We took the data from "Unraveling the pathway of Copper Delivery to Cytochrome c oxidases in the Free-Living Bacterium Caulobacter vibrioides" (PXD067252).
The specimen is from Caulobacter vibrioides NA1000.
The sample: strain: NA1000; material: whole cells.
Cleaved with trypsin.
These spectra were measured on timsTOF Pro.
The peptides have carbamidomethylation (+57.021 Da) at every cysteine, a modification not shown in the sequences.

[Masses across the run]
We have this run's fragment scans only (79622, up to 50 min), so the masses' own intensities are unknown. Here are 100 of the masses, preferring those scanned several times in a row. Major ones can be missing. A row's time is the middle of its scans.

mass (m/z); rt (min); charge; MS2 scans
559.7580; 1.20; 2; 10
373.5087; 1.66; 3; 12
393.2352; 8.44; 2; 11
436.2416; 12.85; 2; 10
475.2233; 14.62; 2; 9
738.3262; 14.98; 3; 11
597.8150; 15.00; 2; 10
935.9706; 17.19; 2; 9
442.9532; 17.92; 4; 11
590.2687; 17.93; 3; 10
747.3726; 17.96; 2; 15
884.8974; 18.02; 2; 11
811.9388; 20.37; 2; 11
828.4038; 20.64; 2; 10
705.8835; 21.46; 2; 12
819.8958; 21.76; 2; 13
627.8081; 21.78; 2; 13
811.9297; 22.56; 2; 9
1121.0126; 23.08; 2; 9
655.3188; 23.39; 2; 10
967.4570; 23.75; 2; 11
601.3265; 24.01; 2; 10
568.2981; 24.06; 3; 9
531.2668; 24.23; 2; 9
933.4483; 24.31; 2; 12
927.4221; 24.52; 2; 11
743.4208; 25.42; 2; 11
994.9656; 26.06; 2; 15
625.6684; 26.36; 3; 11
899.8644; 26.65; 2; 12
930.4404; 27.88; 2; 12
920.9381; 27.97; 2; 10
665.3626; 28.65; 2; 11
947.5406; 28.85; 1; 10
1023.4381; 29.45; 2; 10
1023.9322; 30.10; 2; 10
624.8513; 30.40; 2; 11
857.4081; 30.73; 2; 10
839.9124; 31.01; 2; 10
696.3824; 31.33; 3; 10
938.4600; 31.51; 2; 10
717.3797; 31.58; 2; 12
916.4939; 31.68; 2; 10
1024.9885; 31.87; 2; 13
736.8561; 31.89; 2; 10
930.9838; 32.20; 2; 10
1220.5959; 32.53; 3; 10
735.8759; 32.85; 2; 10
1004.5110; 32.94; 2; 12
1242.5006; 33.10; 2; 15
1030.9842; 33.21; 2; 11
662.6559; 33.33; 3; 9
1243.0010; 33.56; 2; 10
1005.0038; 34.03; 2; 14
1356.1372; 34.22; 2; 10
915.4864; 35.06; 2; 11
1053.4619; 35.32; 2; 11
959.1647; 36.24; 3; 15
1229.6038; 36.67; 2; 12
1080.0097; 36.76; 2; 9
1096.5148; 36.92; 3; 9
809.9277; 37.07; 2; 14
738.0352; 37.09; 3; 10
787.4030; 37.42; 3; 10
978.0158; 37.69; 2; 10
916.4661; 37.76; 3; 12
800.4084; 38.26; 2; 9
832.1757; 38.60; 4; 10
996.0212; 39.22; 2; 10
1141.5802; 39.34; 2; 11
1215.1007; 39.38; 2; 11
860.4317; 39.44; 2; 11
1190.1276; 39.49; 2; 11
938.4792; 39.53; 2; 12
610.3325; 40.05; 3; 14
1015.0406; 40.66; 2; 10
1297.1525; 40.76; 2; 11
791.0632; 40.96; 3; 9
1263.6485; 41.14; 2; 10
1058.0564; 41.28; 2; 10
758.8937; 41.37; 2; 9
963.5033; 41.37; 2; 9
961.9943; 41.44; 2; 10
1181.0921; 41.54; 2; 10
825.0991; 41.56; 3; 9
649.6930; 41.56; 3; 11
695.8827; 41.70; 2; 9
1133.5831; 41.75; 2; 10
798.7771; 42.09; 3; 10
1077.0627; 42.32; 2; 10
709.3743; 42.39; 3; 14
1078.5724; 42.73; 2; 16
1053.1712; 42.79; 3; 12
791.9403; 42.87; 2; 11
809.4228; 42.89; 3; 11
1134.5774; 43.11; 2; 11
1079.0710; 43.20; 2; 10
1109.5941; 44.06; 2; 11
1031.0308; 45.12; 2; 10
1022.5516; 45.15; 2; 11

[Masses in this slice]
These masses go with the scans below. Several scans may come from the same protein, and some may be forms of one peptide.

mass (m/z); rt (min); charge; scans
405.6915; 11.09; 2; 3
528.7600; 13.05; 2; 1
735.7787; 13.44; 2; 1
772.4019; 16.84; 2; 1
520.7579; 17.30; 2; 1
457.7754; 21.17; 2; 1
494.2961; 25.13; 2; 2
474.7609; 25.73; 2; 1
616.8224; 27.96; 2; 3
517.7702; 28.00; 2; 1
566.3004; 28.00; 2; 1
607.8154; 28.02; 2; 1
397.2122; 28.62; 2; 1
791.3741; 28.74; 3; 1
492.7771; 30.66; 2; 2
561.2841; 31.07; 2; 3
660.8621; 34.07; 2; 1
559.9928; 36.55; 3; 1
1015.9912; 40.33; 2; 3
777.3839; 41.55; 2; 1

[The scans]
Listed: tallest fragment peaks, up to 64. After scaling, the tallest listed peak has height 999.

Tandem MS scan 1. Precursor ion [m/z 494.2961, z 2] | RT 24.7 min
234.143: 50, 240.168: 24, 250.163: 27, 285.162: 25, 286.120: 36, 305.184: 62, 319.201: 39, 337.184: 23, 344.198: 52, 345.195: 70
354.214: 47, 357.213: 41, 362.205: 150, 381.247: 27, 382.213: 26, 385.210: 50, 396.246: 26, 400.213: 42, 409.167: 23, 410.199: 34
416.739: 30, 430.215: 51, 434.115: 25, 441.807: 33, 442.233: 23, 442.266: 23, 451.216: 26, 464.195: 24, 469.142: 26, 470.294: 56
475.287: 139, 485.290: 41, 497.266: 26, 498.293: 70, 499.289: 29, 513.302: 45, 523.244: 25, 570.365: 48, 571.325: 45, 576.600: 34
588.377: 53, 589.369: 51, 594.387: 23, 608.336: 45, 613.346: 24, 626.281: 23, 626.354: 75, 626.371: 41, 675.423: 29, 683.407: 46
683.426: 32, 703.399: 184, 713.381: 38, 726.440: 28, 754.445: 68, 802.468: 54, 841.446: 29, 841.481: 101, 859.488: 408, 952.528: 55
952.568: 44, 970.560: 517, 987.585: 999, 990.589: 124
Matched peaks: y2 +SK (234.14), y3 +A (305.18), y4 +G (362.21), y5 +L (475.29), y6 +L (588.38), y7 +D (703.40), y8 +V (802.47), y9 +G (859.49), b4 (400.21), b5 +L (513.30), b7 +LG (683.41), b8 +A (754.45), b9 +S (841.48), y4-H2O (344.20), y6-H2O (570.37), b4-H2O (382.21), precursor-H2O^2+ (485.29), precursor (987.59), int(GVDL) (385.21)
Match: KGVDLLGASK [99%]
From: Heme:hemopexin-binding protein (CCNA_00639, A0A0H3C583)

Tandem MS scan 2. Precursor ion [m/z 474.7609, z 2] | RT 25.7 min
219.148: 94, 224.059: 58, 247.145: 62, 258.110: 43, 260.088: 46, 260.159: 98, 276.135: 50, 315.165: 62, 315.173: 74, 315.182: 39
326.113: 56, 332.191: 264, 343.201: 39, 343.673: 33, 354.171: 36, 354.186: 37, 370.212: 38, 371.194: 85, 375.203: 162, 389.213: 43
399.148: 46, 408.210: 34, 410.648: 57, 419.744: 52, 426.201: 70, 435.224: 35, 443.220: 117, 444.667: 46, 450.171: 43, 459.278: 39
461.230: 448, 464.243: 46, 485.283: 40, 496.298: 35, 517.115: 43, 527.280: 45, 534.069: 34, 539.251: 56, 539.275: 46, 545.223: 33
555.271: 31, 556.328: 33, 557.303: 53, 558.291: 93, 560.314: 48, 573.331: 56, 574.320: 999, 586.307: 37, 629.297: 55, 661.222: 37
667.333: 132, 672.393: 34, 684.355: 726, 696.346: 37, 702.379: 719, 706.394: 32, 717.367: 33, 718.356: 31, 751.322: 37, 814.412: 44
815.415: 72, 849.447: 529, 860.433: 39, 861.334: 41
Matched peaks: y3 +QGK (332.19), y5 +LE (574.32), y6 +Q (702.38), y7 +F (849.45), b2 +VF (247.15), b3 +Q (375.20), y3-NH3 (315.17), a2 (219.15), int(EQ) (258.11), int(FQ) (276.14), int(QLE) (371.19)
Match: VFQLEQGK [99%]
From: Peptidoglycan binding domain/FecR protein (CCNA_03435, A0A0H3CEX3)

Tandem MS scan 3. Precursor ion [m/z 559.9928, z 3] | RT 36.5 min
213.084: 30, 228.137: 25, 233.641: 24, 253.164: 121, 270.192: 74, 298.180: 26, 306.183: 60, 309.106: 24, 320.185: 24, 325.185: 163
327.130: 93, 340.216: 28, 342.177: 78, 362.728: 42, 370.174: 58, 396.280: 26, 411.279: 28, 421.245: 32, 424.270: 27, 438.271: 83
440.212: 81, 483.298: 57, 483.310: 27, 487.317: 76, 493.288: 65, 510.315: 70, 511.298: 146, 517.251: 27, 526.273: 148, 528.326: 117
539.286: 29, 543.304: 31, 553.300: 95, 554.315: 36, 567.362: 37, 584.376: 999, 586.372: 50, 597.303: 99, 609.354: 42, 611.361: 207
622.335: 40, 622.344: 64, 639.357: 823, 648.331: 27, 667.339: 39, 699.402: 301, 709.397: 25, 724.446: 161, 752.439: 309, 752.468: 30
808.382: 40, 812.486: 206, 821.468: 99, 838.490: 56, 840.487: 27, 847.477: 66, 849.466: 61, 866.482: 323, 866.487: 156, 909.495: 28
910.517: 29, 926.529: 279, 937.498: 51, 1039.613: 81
Matched peaks: y5 (584.38), y6 +D (699.40), y7 +I (812.49), y8 +N (926.53), y9 +L (1039.61), b2 +LR (270.19), b4 +PG (424.27), b5 +S (511.30), b6 +Q (639.36), b6^2+ (320.19), b7 +L (752.44), b8 +N (866.48), y8-NH3 (909.50), b2-NH3 (253.16), b5-H2O (493.29), b6-NH3 (622.34), b10-NH3^2+ (539.29), a6 (611.36), a7 (724.45), a8 (838.49), precursor-NH3^3+ (554.32), int(DP) (213.08), int(PNL) (325.19), int(DPN) (327.13), int(PGSQ) (370.17), int(PNLL) (438.27), int(NIDP) (440.21)
Match: LRPGSQLNIDPNLLK [99%]
From: Peptidoglycan binding domain/FecR protein (CCNA_03435, A0A0H3CEX3)

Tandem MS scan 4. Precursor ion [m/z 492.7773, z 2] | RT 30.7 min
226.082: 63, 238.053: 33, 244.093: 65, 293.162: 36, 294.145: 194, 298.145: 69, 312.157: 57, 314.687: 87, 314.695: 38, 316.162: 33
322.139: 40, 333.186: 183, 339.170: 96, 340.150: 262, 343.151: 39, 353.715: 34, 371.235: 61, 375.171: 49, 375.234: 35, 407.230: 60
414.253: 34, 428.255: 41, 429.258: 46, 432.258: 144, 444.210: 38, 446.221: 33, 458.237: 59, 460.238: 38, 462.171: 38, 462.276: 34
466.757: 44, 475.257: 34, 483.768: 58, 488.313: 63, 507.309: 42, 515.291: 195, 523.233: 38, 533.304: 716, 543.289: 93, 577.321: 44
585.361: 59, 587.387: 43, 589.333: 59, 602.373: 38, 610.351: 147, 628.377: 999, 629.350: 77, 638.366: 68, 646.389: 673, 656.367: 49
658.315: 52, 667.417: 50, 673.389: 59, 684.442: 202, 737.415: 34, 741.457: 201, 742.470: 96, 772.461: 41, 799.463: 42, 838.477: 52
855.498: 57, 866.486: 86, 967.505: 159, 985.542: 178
Matched peaks: -
Match: no reliable match

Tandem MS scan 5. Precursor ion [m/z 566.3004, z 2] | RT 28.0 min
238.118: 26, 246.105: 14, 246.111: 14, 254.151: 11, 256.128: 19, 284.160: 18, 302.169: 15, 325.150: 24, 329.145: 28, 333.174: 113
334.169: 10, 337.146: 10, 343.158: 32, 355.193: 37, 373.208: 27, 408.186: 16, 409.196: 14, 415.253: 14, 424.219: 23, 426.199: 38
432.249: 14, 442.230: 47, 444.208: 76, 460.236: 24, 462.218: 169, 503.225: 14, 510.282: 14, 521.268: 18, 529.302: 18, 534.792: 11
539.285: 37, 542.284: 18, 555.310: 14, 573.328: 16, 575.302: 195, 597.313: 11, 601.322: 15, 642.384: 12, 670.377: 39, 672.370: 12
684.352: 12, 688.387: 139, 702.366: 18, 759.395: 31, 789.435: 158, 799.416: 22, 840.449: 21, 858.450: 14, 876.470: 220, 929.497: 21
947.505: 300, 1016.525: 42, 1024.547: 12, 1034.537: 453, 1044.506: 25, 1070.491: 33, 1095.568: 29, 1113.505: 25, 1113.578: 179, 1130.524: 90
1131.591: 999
Matched peaks: y3 +GEK (333.17), y4 +E (462.22), y5 +I (575.30), y6 +L (688.39), y7 +T (789.44), y8 +S (876.47), y9 +A (947.51), y10 +S (1034.54), b3 +PSA (256.13), b4 +S (343.16), b5 +T (444.21), b7 +LI (670.38), b8 +E (799.42), y8-H2O (858.45), y9-H2O (929.50), y10-H2O (1016.53), b3-H2O (238.12), b4-H2O (325.15), b5-H2O (426.20), b6-H2O (539.29), a7 (642.38), precursor (1131.59), int(STL-H2O) (284.16), int(STL) (302.17), int(ASTL) (373.21), int(STLI) (415.25)
Match: PSASTLIEGEK [99%]
From: Small heat shock protein (CCNA_02341, A0A0H3CAF1)

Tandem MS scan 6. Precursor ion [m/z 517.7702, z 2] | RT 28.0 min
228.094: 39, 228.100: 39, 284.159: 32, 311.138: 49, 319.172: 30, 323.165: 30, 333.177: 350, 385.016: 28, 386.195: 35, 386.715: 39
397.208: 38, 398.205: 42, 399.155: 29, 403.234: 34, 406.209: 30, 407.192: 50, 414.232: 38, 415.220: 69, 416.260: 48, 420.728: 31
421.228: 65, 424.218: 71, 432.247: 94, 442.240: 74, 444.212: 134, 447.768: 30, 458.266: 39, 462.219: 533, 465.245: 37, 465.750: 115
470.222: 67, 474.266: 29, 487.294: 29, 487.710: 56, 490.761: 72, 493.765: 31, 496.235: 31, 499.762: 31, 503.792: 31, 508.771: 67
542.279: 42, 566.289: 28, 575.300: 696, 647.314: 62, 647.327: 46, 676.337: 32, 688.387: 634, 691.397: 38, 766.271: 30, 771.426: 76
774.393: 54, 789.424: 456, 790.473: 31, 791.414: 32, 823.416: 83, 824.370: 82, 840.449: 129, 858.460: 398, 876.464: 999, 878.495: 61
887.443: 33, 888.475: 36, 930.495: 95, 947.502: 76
Against scan 5, the neutral mass is about 97.06 Da lighter. The peaks in common include scan 5's y3, y4, y5, y6, y7, y8 and y9.
Matched peaks: y3 +GEK (333.18), y4 +E (462.22), y5 +I (575.30), y6 +L (688.39), y7 +T (789.42), y8 +S (876.46), y9 +A (947.50), y4-H2O (444.21), y7-H2O (771.43), y7-NH3^2+ (386.72), y8-H2O (858.46), y9-H2O^2+ (465.25), y9-NH3^2+ (465.75), b3-H2O (228.10), precursor-H2O^2+ (508.77)
Match: SASTLIEGEK [99%]
From: Small heat shock protein (CCNA_02341, A0A0H3CAF1)

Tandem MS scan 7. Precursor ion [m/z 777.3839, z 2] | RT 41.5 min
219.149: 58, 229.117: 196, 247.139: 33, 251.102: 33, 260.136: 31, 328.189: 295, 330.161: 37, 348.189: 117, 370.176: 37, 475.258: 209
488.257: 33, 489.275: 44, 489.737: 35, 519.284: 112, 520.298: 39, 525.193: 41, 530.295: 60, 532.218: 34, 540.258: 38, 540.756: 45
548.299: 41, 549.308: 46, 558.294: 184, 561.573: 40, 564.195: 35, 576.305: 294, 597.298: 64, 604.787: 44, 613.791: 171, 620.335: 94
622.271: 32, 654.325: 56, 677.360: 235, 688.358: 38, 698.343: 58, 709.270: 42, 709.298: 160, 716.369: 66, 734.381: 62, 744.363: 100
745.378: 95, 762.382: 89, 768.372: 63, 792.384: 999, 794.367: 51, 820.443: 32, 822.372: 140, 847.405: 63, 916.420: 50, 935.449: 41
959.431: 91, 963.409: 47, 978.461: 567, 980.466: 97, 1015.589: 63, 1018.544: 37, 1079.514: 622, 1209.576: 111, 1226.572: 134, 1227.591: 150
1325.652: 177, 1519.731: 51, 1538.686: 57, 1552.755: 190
Matched peaks: y5 (519.28), y6 +T (620.34), y7 +G (677.36), y8 +N[+0.9840] (792.38), y9 +W (978.46), y9^2+ (489.74), y10 +T (1079.51), y10^2+ (540.26), y11 +F (1226.57), y11^2+ (613.79), y12 +V (1325.65), b2 +DL (229.12), b3 +V (328.19), b4 +F (475.26), b5 +T (576.31), b6 +W (762.38), y11-NH3 (1209.58), y11-H2O^2+ (604.79), y12-H2O^2+ (654.33), b5-H2O (558.29), b6-H2O (744.36), b8-H2O (916.42), precursor-H2O^2+ (768.37), int(VFT) (348.19), y10^2+ M+1 (540.76)
Match: DLVFTWN[+0.9840]GTTSGVR [99%]
From: phosphoserine transaminase (CCNA_03323, A0A0H3CCZ2)

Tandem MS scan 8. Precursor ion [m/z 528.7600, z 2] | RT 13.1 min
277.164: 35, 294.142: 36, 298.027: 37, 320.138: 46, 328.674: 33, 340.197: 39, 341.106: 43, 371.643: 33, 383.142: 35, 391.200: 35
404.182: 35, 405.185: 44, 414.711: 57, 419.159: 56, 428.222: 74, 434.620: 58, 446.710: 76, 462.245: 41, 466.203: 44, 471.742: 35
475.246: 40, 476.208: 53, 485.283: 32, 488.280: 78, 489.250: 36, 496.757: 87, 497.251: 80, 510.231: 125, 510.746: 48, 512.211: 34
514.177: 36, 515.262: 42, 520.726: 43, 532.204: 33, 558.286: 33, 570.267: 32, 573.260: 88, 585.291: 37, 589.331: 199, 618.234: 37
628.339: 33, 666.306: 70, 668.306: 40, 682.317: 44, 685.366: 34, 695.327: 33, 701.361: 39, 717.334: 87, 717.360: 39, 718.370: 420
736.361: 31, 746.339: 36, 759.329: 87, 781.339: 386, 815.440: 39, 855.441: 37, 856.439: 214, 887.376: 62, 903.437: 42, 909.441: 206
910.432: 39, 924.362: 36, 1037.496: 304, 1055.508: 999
Matched peaks: y4 (510.23), y6 +GV (666.31), y7 +D (781.34), y8 +K (909.44), b3 +FKD (391.20), y8-NH3^2+ (446.71), b7-CH4SO (717.36), precursor-CH4SO^2+ (496.76)
Match: FKDGVM[+15.9949]SEK [90%]
From: Peptidoglycan binding domain/FecR protein (CCNA_03435, A0A0H3CEX3)

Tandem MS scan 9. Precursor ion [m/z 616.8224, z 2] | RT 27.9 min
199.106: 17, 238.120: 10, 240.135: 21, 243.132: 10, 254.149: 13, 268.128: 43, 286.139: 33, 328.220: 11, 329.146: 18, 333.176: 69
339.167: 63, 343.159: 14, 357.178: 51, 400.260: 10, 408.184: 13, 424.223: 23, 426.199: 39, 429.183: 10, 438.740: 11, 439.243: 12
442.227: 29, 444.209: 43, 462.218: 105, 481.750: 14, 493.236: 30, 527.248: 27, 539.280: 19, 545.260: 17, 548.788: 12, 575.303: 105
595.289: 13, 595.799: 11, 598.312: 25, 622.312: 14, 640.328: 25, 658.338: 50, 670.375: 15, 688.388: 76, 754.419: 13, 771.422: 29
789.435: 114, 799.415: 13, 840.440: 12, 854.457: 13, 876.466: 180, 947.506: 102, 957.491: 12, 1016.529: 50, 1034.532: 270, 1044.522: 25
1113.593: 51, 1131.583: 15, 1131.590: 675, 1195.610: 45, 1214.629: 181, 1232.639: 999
Relative to scan 5, the neutral mass is about 101.04 Da heavier. Recurring here: that scan's y3, y4, y5, y6, y7, y8, y9 and y10. Shifted by that mass: that scan's b3 to 357.18 (b4 here), b4 to 444.21 (b5 here), b5 to 545.26 (b6 here), b7 to 771.42 (b8 here).
Matched peaks: y3 +GEK (333.18), y4 +E (462.22), y5 +I (575.30), y6 +L (688.39), y7 +T (789.44), y8 +S (876.47), y8^2+ (438.74), y9 +A (947.51), y10 +S (1034.53), y11 +P (1131.59), b2 +TP (199.11), b3 +S (286.14), b4 +A (357.18), b5 +S (444.21), b6 +T (545.26), b7 +L (658.34), b8 +I (771.42), b10 +EG (957.49), y6-H2O (670.38), y10-H2O (1016.53), y11-H2O (1113.59), b3-H2O (268.13), b4-H2O (339.17), b5-H2O (426.20), b6-H2O (527.25), b7-H2O (640.33), precursor (1232.64), int(IE) (243.13), int(TLI) (328.22), int(PSAS) (343.16), y8^2+ M+1 (439.24)
Match: TPSASTLIEGEK [99%]
From: Small heat shock protein (CCNA_02341, A0A0H3CAF1)

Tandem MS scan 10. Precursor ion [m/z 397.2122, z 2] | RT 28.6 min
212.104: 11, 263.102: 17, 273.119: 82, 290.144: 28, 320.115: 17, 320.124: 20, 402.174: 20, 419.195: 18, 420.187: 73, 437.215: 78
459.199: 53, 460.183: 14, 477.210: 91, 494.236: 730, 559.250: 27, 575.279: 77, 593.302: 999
Matched peaks: y2 +DR (290.14), y3 +F (437.22), y4 +G (494.24), y5 +V (593.30), y2-NH3 (273.12), y3-NH3 (420.19), y4-NH3 (477.21), int(FD) (263.10), int(GFD) (320.12), int(VGFD) (419.20)
Match: SLVGFDR [99%]
From: Small heat shock protein (CCNA_02341, A0A0H3CAF1)

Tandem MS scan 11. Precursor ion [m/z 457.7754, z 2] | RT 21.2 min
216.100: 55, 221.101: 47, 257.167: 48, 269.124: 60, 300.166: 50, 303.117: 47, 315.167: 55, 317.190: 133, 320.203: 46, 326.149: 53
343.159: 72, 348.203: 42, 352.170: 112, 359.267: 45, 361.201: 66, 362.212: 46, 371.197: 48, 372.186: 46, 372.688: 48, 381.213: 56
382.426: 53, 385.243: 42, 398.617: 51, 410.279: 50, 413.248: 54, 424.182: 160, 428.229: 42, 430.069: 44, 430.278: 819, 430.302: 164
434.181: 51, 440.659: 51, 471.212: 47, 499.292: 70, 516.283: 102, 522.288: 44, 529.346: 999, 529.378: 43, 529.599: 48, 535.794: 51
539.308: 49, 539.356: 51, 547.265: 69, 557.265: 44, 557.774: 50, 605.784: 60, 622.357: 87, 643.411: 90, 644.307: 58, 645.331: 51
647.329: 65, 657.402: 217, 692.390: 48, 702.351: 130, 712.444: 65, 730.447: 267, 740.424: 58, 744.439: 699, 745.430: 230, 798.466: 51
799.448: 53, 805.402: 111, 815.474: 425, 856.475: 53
Matched peaks: y3 +AAR (317.19), y4 +L (430.28), y5 +V (529.35), y6 +Q (657.40), y7 +S (744.44), y8 +A (815.47), b8 (740.42), y3-NH3 (300.17), y4-NH3 (413.25), int(SQ) (216.10), int(SQV) (315.17)
Match: VASQVLAAR [99%]
From: Heme:hemopexin-binding protein (CCNA_00639, A0A0H3C583)
Probable second peptide in the scan: ANSNVAVLK, 2+, precursor 458.27. Ions: y3 (359.27), y4 (430.30), b6 (557.27), y6 (643.41), y7 (730.45)

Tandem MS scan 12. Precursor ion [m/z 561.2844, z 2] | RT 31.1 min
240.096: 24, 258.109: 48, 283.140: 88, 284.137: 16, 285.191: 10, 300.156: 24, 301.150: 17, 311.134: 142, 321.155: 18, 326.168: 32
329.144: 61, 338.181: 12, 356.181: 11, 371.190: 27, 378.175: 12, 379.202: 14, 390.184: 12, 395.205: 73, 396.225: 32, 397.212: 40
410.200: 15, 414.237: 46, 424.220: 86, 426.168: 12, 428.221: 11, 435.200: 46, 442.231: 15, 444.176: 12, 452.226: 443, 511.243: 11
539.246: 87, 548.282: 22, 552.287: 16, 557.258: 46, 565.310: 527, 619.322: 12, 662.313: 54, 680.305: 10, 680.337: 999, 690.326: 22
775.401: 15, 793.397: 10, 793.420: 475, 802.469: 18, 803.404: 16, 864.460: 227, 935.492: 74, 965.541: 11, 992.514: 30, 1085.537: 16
Matched peaks: y2 +YR (338.18), y3 +G (395.21), y4 +G (452.23), y5 +I (565.31), y6 +D (680.34), y7 +L (793.42), y7^2+ (397.21), y8 +A (864.46), y9 +A (935.49), y10 +G (992.51), b3 +EGA (258.11), b4 +A (329.14), b5 +L (442.23), b6 +D (557.26), y2-NH3 (321.16), y3-NH3 (378.18), y4-NH3 (435.20), y5-NH3 (548.28), y7-H2O (775.40), b3-H2O (240.10), b4-H2O (311.13), b5-H2O (424.22), b6-H2O (539.25), a4 (301.15), a5 (414.24), int(ALD) (300.16), int(AALD) (371.19)
Match: EGAALDIGGYR [99%]
From: phosphoserine transaminase (CCNA_03323, A0A0H3CCZ2)

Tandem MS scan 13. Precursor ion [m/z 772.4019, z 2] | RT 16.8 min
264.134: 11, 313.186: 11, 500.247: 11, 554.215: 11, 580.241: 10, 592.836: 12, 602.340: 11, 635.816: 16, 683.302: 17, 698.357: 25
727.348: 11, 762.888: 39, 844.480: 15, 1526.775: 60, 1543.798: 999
Matched peaks: y6 (844.48), b5 (500.25), b7-NH3 (683.30), precursor (1543.80)
Match: KAANDEAKQYLHR [60%]
From: Small heat shock protein (CCNA_02341, A0A0H3CAF1), if the peptide is right

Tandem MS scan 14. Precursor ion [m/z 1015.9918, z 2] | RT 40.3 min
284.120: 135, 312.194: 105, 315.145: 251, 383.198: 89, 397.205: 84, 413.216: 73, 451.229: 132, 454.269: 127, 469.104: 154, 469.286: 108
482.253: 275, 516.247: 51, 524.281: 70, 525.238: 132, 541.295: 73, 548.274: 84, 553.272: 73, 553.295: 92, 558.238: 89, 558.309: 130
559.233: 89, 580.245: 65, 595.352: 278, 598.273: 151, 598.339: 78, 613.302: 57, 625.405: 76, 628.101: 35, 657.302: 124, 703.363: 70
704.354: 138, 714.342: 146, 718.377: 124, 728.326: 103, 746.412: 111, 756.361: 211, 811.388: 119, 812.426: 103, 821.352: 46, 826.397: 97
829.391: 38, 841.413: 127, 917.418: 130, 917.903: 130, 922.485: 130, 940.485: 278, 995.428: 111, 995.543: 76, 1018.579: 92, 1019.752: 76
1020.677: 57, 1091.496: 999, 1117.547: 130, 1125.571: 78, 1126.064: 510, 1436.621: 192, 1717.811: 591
Matched peaks: -
Match: no reliable match

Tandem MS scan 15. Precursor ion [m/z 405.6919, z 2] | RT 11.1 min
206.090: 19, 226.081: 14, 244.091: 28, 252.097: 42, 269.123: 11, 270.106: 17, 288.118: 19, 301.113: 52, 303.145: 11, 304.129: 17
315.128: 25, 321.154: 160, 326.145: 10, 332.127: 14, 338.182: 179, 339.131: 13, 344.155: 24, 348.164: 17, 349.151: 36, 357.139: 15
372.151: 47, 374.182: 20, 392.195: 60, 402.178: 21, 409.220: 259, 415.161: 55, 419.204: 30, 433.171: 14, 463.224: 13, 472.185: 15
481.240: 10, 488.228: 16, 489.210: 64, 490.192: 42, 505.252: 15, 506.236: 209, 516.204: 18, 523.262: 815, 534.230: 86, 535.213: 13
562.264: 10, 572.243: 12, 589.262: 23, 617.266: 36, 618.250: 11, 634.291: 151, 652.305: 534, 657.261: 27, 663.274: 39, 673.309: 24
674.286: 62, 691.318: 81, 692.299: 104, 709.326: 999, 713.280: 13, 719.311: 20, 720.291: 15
Matched peaks: y2 +YR (338.18), y3 +A (409.22), y4 +N (523.26), y5 +E (652.31), y6 +G (709.33), b3 +TGE (288.12), y2-NH3 (321.15), y3-NH3 (392.20), y4-H2O (505.25), y4-NH3 (506.24), y5-H2O (634.29), y6-H2O (691.32), y6-NH3 (692.30), b3-H2O (270.11), b6-H2O (618.25), int(EN-H2O) (226.08), int(EN) (244.09), int(GEN) (301.11), int(ENA) (315.13), int(NAY) (349.15), int(GENA) (372.15)
Match: TGENAYR [99%]
From: Small heat shock protein (CCNA_02341, A0A0H3CAF1)

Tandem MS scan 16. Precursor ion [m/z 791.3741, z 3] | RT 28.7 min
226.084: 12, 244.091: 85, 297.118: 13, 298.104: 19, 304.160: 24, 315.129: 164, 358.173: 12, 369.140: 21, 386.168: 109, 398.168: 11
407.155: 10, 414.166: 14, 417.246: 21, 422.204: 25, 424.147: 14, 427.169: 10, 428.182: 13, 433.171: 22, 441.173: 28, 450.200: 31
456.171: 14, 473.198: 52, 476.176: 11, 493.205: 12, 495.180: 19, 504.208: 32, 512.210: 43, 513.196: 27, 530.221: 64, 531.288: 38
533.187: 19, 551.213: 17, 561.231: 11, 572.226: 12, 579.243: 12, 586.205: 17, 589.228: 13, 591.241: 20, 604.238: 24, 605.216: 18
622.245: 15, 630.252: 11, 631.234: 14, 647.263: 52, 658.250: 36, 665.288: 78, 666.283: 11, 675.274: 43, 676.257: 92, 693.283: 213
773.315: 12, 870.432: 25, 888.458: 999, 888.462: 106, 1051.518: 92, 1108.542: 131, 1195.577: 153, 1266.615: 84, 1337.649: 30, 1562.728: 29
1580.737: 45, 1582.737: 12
Matched peaks: y13 (1582.74), b2 +NE (244.09), b3 +A (315.13), b4 +A (386.17), b5 +S (473.20), b6 +G (530.22), b7 +Y (693.28), b14 (1562.73), b2-H2O (226.08), b3-H2O (297.12), b3-NH3 (298.10), b4-NH3 (369.14), b5-NH3 (456.17), b6-H2O (512.21), b6-NH3 (513.20), b7-H2O (675.27), b7-NH3 (676.26), b8-NH3 (773.32), a4 (358.17), a7 (665.29)
Match: NEAASGYPPYNIERTGENAYR [90%]
From: Small heat shock protein (CCNA_02341, A0A0H3CAF1)

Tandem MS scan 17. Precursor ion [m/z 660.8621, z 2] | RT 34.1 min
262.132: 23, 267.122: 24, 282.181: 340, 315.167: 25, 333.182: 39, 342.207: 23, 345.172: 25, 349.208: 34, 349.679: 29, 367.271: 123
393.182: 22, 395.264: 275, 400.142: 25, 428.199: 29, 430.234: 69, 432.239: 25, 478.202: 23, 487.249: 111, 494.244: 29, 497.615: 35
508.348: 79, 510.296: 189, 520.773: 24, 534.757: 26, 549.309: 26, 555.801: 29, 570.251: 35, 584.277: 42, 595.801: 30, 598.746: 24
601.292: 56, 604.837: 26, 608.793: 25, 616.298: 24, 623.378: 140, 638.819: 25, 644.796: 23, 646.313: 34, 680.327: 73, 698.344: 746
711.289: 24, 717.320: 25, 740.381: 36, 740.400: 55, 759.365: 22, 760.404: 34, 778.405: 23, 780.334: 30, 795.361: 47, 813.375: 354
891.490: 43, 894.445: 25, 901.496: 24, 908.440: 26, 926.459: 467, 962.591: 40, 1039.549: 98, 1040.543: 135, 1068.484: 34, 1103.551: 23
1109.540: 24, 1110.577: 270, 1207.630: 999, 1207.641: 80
Matched peaks: y3 +EGK (333.18), y4 +P (430.23), y5 +G (487.25), y6 +N (601.29), y7 +P (698.34), y7^2+ (349.68), y8 +D (813.38), y9 +I (926.46), y10 +I (1039.55), y11 +A (1110.58), y11^2+ (555.80), y12 +P (1207.63), b3 +IPA (282.18), b4 +I (395.26), b5 +I (508.35), b6 +D (623.38), b9 +PNG (891.49), y3-H2O (315.17), y6-NH3 (584.28), y7-H2O (680.33), y8-H2O (795.36), y9-H2O (908.44), y12-NH3^2+ (595.80), a4 (367.27), int(PAIID) (510.30)
Match: IPAIIDPNGPEGK [99%]
From: Glutathione S-transferase (CCNA_01376, A0A0H3C976)

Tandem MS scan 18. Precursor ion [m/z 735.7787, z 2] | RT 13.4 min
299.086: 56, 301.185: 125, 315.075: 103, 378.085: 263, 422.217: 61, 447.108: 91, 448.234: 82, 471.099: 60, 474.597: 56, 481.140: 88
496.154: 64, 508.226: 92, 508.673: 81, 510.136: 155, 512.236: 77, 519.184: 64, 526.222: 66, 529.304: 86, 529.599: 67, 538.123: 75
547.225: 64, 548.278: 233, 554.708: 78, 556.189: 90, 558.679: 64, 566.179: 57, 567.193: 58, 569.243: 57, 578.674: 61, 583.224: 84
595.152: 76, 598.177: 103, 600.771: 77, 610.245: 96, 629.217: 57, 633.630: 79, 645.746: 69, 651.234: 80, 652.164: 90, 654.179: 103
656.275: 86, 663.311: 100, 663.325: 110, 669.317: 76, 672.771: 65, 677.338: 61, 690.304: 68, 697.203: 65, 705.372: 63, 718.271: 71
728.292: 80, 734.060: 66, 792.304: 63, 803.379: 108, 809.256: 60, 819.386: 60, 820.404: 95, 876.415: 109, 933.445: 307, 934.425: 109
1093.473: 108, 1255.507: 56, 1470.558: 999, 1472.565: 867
Matched peaks: y5 (548.28), y6 +D (663.31), y8 +GV (819.39), y9 +G (876.42), y10 +G (933.45), y11 +C (1093.47), b3 +CGC (378.09), b4 +C (538.12), b5 +G (595.15), b6 +G (652.16), precursor (1470.56)
Match: CGCCGGGVDTGNTR [90%]
From: MarR-family transcriptional regulator (CCNA_03210, A0A0H3CE90)

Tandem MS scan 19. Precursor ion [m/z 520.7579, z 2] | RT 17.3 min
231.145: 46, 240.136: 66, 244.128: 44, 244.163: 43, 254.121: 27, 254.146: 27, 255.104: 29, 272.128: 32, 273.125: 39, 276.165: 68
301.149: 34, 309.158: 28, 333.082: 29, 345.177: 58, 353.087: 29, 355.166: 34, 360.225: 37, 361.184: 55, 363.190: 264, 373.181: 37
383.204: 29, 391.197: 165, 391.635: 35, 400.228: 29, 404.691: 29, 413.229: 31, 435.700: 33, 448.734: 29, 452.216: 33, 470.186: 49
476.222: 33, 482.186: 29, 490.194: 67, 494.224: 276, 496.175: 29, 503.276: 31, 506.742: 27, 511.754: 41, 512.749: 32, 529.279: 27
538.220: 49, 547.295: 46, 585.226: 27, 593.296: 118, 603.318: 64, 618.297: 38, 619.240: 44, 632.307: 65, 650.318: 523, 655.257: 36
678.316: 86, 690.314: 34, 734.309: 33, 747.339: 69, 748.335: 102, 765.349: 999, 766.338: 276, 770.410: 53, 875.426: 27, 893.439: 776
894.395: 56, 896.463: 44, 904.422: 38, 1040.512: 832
Against scan 8, the neutral mass is about 16.00 Da lighter. The peaks in common include that scan's b3. Shifted by that mass: scan 8's y4 to 494.22, y8 to 893.44.
Matched peaks: y3 +SEK (363.19), y4 +M (494.22), y5 +V (593.30), y6 +G (650.32), y8 +KD (893.44), b3 +FKD (391.20), b5 +GV (547.30), b6 +M (678.32), b7 +S (765.35), b8 +E (894.40), y3-H2O (345.18), y4-H2O (476.22), y6-H2O (632.31), y8-H2O (875.43), b3-H2O (373.18), b5-H2O (529.28), b7-H2O (747.34), b7-NH3 (748.34), precursor-H2O^2+ (511.75), precursor (1040.51), int(KD) (244.13), int(KDG) (301.15)
Match: FKDGVMSEK [99%]
From: Peptidoglycan binding domain/FecR protein (CCNA_03435, A0A0H3CEX3)

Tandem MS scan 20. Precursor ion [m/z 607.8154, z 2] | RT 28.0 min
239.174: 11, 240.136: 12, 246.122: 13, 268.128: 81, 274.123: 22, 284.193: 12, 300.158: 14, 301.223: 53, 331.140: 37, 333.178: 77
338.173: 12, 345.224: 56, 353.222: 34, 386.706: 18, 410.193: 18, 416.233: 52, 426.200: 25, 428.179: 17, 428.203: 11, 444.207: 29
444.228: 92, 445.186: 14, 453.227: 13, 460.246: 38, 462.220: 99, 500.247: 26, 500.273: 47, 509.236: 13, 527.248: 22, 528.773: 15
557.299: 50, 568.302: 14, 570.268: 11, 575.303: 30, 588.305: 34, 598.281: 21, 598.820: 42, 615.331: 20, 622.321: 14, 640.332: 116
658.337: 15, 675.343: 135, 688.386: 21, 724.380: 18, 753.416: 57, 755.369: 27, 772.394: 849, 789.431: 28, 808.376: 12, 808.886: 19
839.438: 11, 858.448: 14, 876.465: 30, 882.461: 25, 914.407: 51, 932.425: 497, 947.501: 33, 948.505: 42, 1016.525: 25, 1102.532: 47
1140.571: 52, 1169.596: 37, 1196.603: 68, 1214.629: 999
Compared with scan 9, the neutral mass is about 18.01 Da lighter. Recurring here: scan 9's y3, y4, y5, y6, y7, y8 and y9. Shifted by that mass: scan 9's b3 to 268.13, b5 to 426.20, b6 to 527.25, b7 to 640.33, b8 to 753.42.
Matched peaks: y3 +GEK (333.18), y4 +E (462.22), y5 +I (575.30), y6 +L (688.39), y7 +T (789.43), y8 +S (876.47), y9 +A (947.50), y10 +S[-18.0106] (1016.53), y11^2+ +P (557.30), b3 +TPS[-18.0106] (268.13), b5 +AS (426.20), b6 +T (527.25), b7 +L (640.33), b8 +I (753.42), b9 +E (882.46), y4-H2O (444.21), y4-NH3 (445.19), y7-NH3^2+ (386.71), y8-H2O (858.45), y10-NH3^2+ (500.25), b6-H2O (509.24), b7-H2O (622.32), a3 (240.14), precursor-H2O^2+ (598.82), precursor (1214.63), int(IEG) (300.16)
Match: TPS[-18.0106]ASTLIEGEK [70%]; alternatively T[-18.0106]PSASTLIEGEK [20%]
Positional isomers that this scan does not fully resolve.
From: Small heat shock protein (CCNA_02341, A0A0H3CAF1)

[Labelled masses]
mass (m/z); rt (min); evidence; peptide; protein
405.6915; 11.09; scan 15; TGENAYR; Small heat shock protein (A0A0H3CAF1)
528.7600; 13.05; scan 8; FKDGVM[+15.9949]SEK; Peptidoglycan binding domain/FecR protein (A0A0H3CEX3)
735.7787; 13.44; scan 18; CGCCGGGVDTGNTR; MarR-family transcriptional regulator (A0A0H3CE90)
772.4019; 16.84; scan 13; KAANDEAKQYLHR (uncertain); Small heat shock protein (A0A0H3CAF1), if the peptide is right
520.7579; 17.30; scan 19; FKDGVMSEK; Peptidoglycan binding domain/FecR protein (A0A0H3CEX3)
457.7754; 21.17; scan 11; VASQVLAAR; Heme:hemopexin-binding protein (A0A0H3C583)
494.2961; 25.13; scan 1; KGVDLLGASK; Heme:hemopexin-binding protein (A0A0H3C583)
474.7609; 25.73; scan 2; VFQLEQGK; Peptidoglycan binding domain/FecR protein (A0A0H3CEX3)
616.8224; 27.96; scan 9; TPSASTLIEGEK; Small heat shock protein (A0A0H3CAF1)
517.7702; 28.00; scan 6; SASTLIEGEK; Small heat shock protein (A0A0H3CAF1)
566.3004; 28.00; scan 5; PSASTLIEGEK; Small heat shock protein (A0A0H3CAF1)
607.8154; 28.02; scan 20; TPS[-18.0106]ASTLIEGEK (site uncertain); Small heat shock protein (A0A0H3CAF1)
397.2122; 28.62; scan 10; SLVGFDR; Small heat shock protein (A0A0H3CAF1)
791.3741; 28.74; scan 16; NEAASGYPPYNIERTGENAYR; Small heat shock protein (A0A0H3CAF1)
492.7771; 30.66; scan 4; no label; -
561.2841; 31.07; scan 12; EGAALDIGGYR; phosphoserine transaminase (A0A0H3CCZ2)
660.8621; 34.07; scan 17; IPAIIDPNGPEGK; Glutathione S-transferase (A0A0H3C976)
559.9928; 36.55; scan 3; LRPGSQLNIDPNLLK; Peptidoglycan binding domain/FecR protein (A0A0H3CEX3)
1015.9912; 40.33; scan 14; no label; -
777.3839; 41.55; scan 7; DLVFTWN[+0.9840]GTTSGVR; phosphoserine transaminase (A0A0H3CCZ2)

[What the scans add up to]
- Scans 1 and 11: 2 peptides of Heme:hemopexin-binding protein (CCNA_00639, A0A0H3C583). These scans cover residues 347-356 and 384-392 of its 541 residues.
- Scans 2, 3, 8 and 19: 3 peptides of Peptidoglycan binding domain/FecR protein (CCNA_03435, A0A0H3CEX3). These scans cover residues 82-96, 177-184 and 438-446 of its 457 residues.
- Scans 5, 6, 9, 10, 15, 16 and 20: 6 peptides of Small heat shock protein (CCNA_02341, A0A0H3CAF1). These scans cover residues 12-18, 29-49 and 139-150 of its 152 residues. Scan 13 may belong here too.
- Scans 7 and 12: 2 peptides of phosphoserine transaminase (CCNA_03323, A0A0H3CCZ2). These scans cover residues 140-153 and 346-356 of its 396 residues.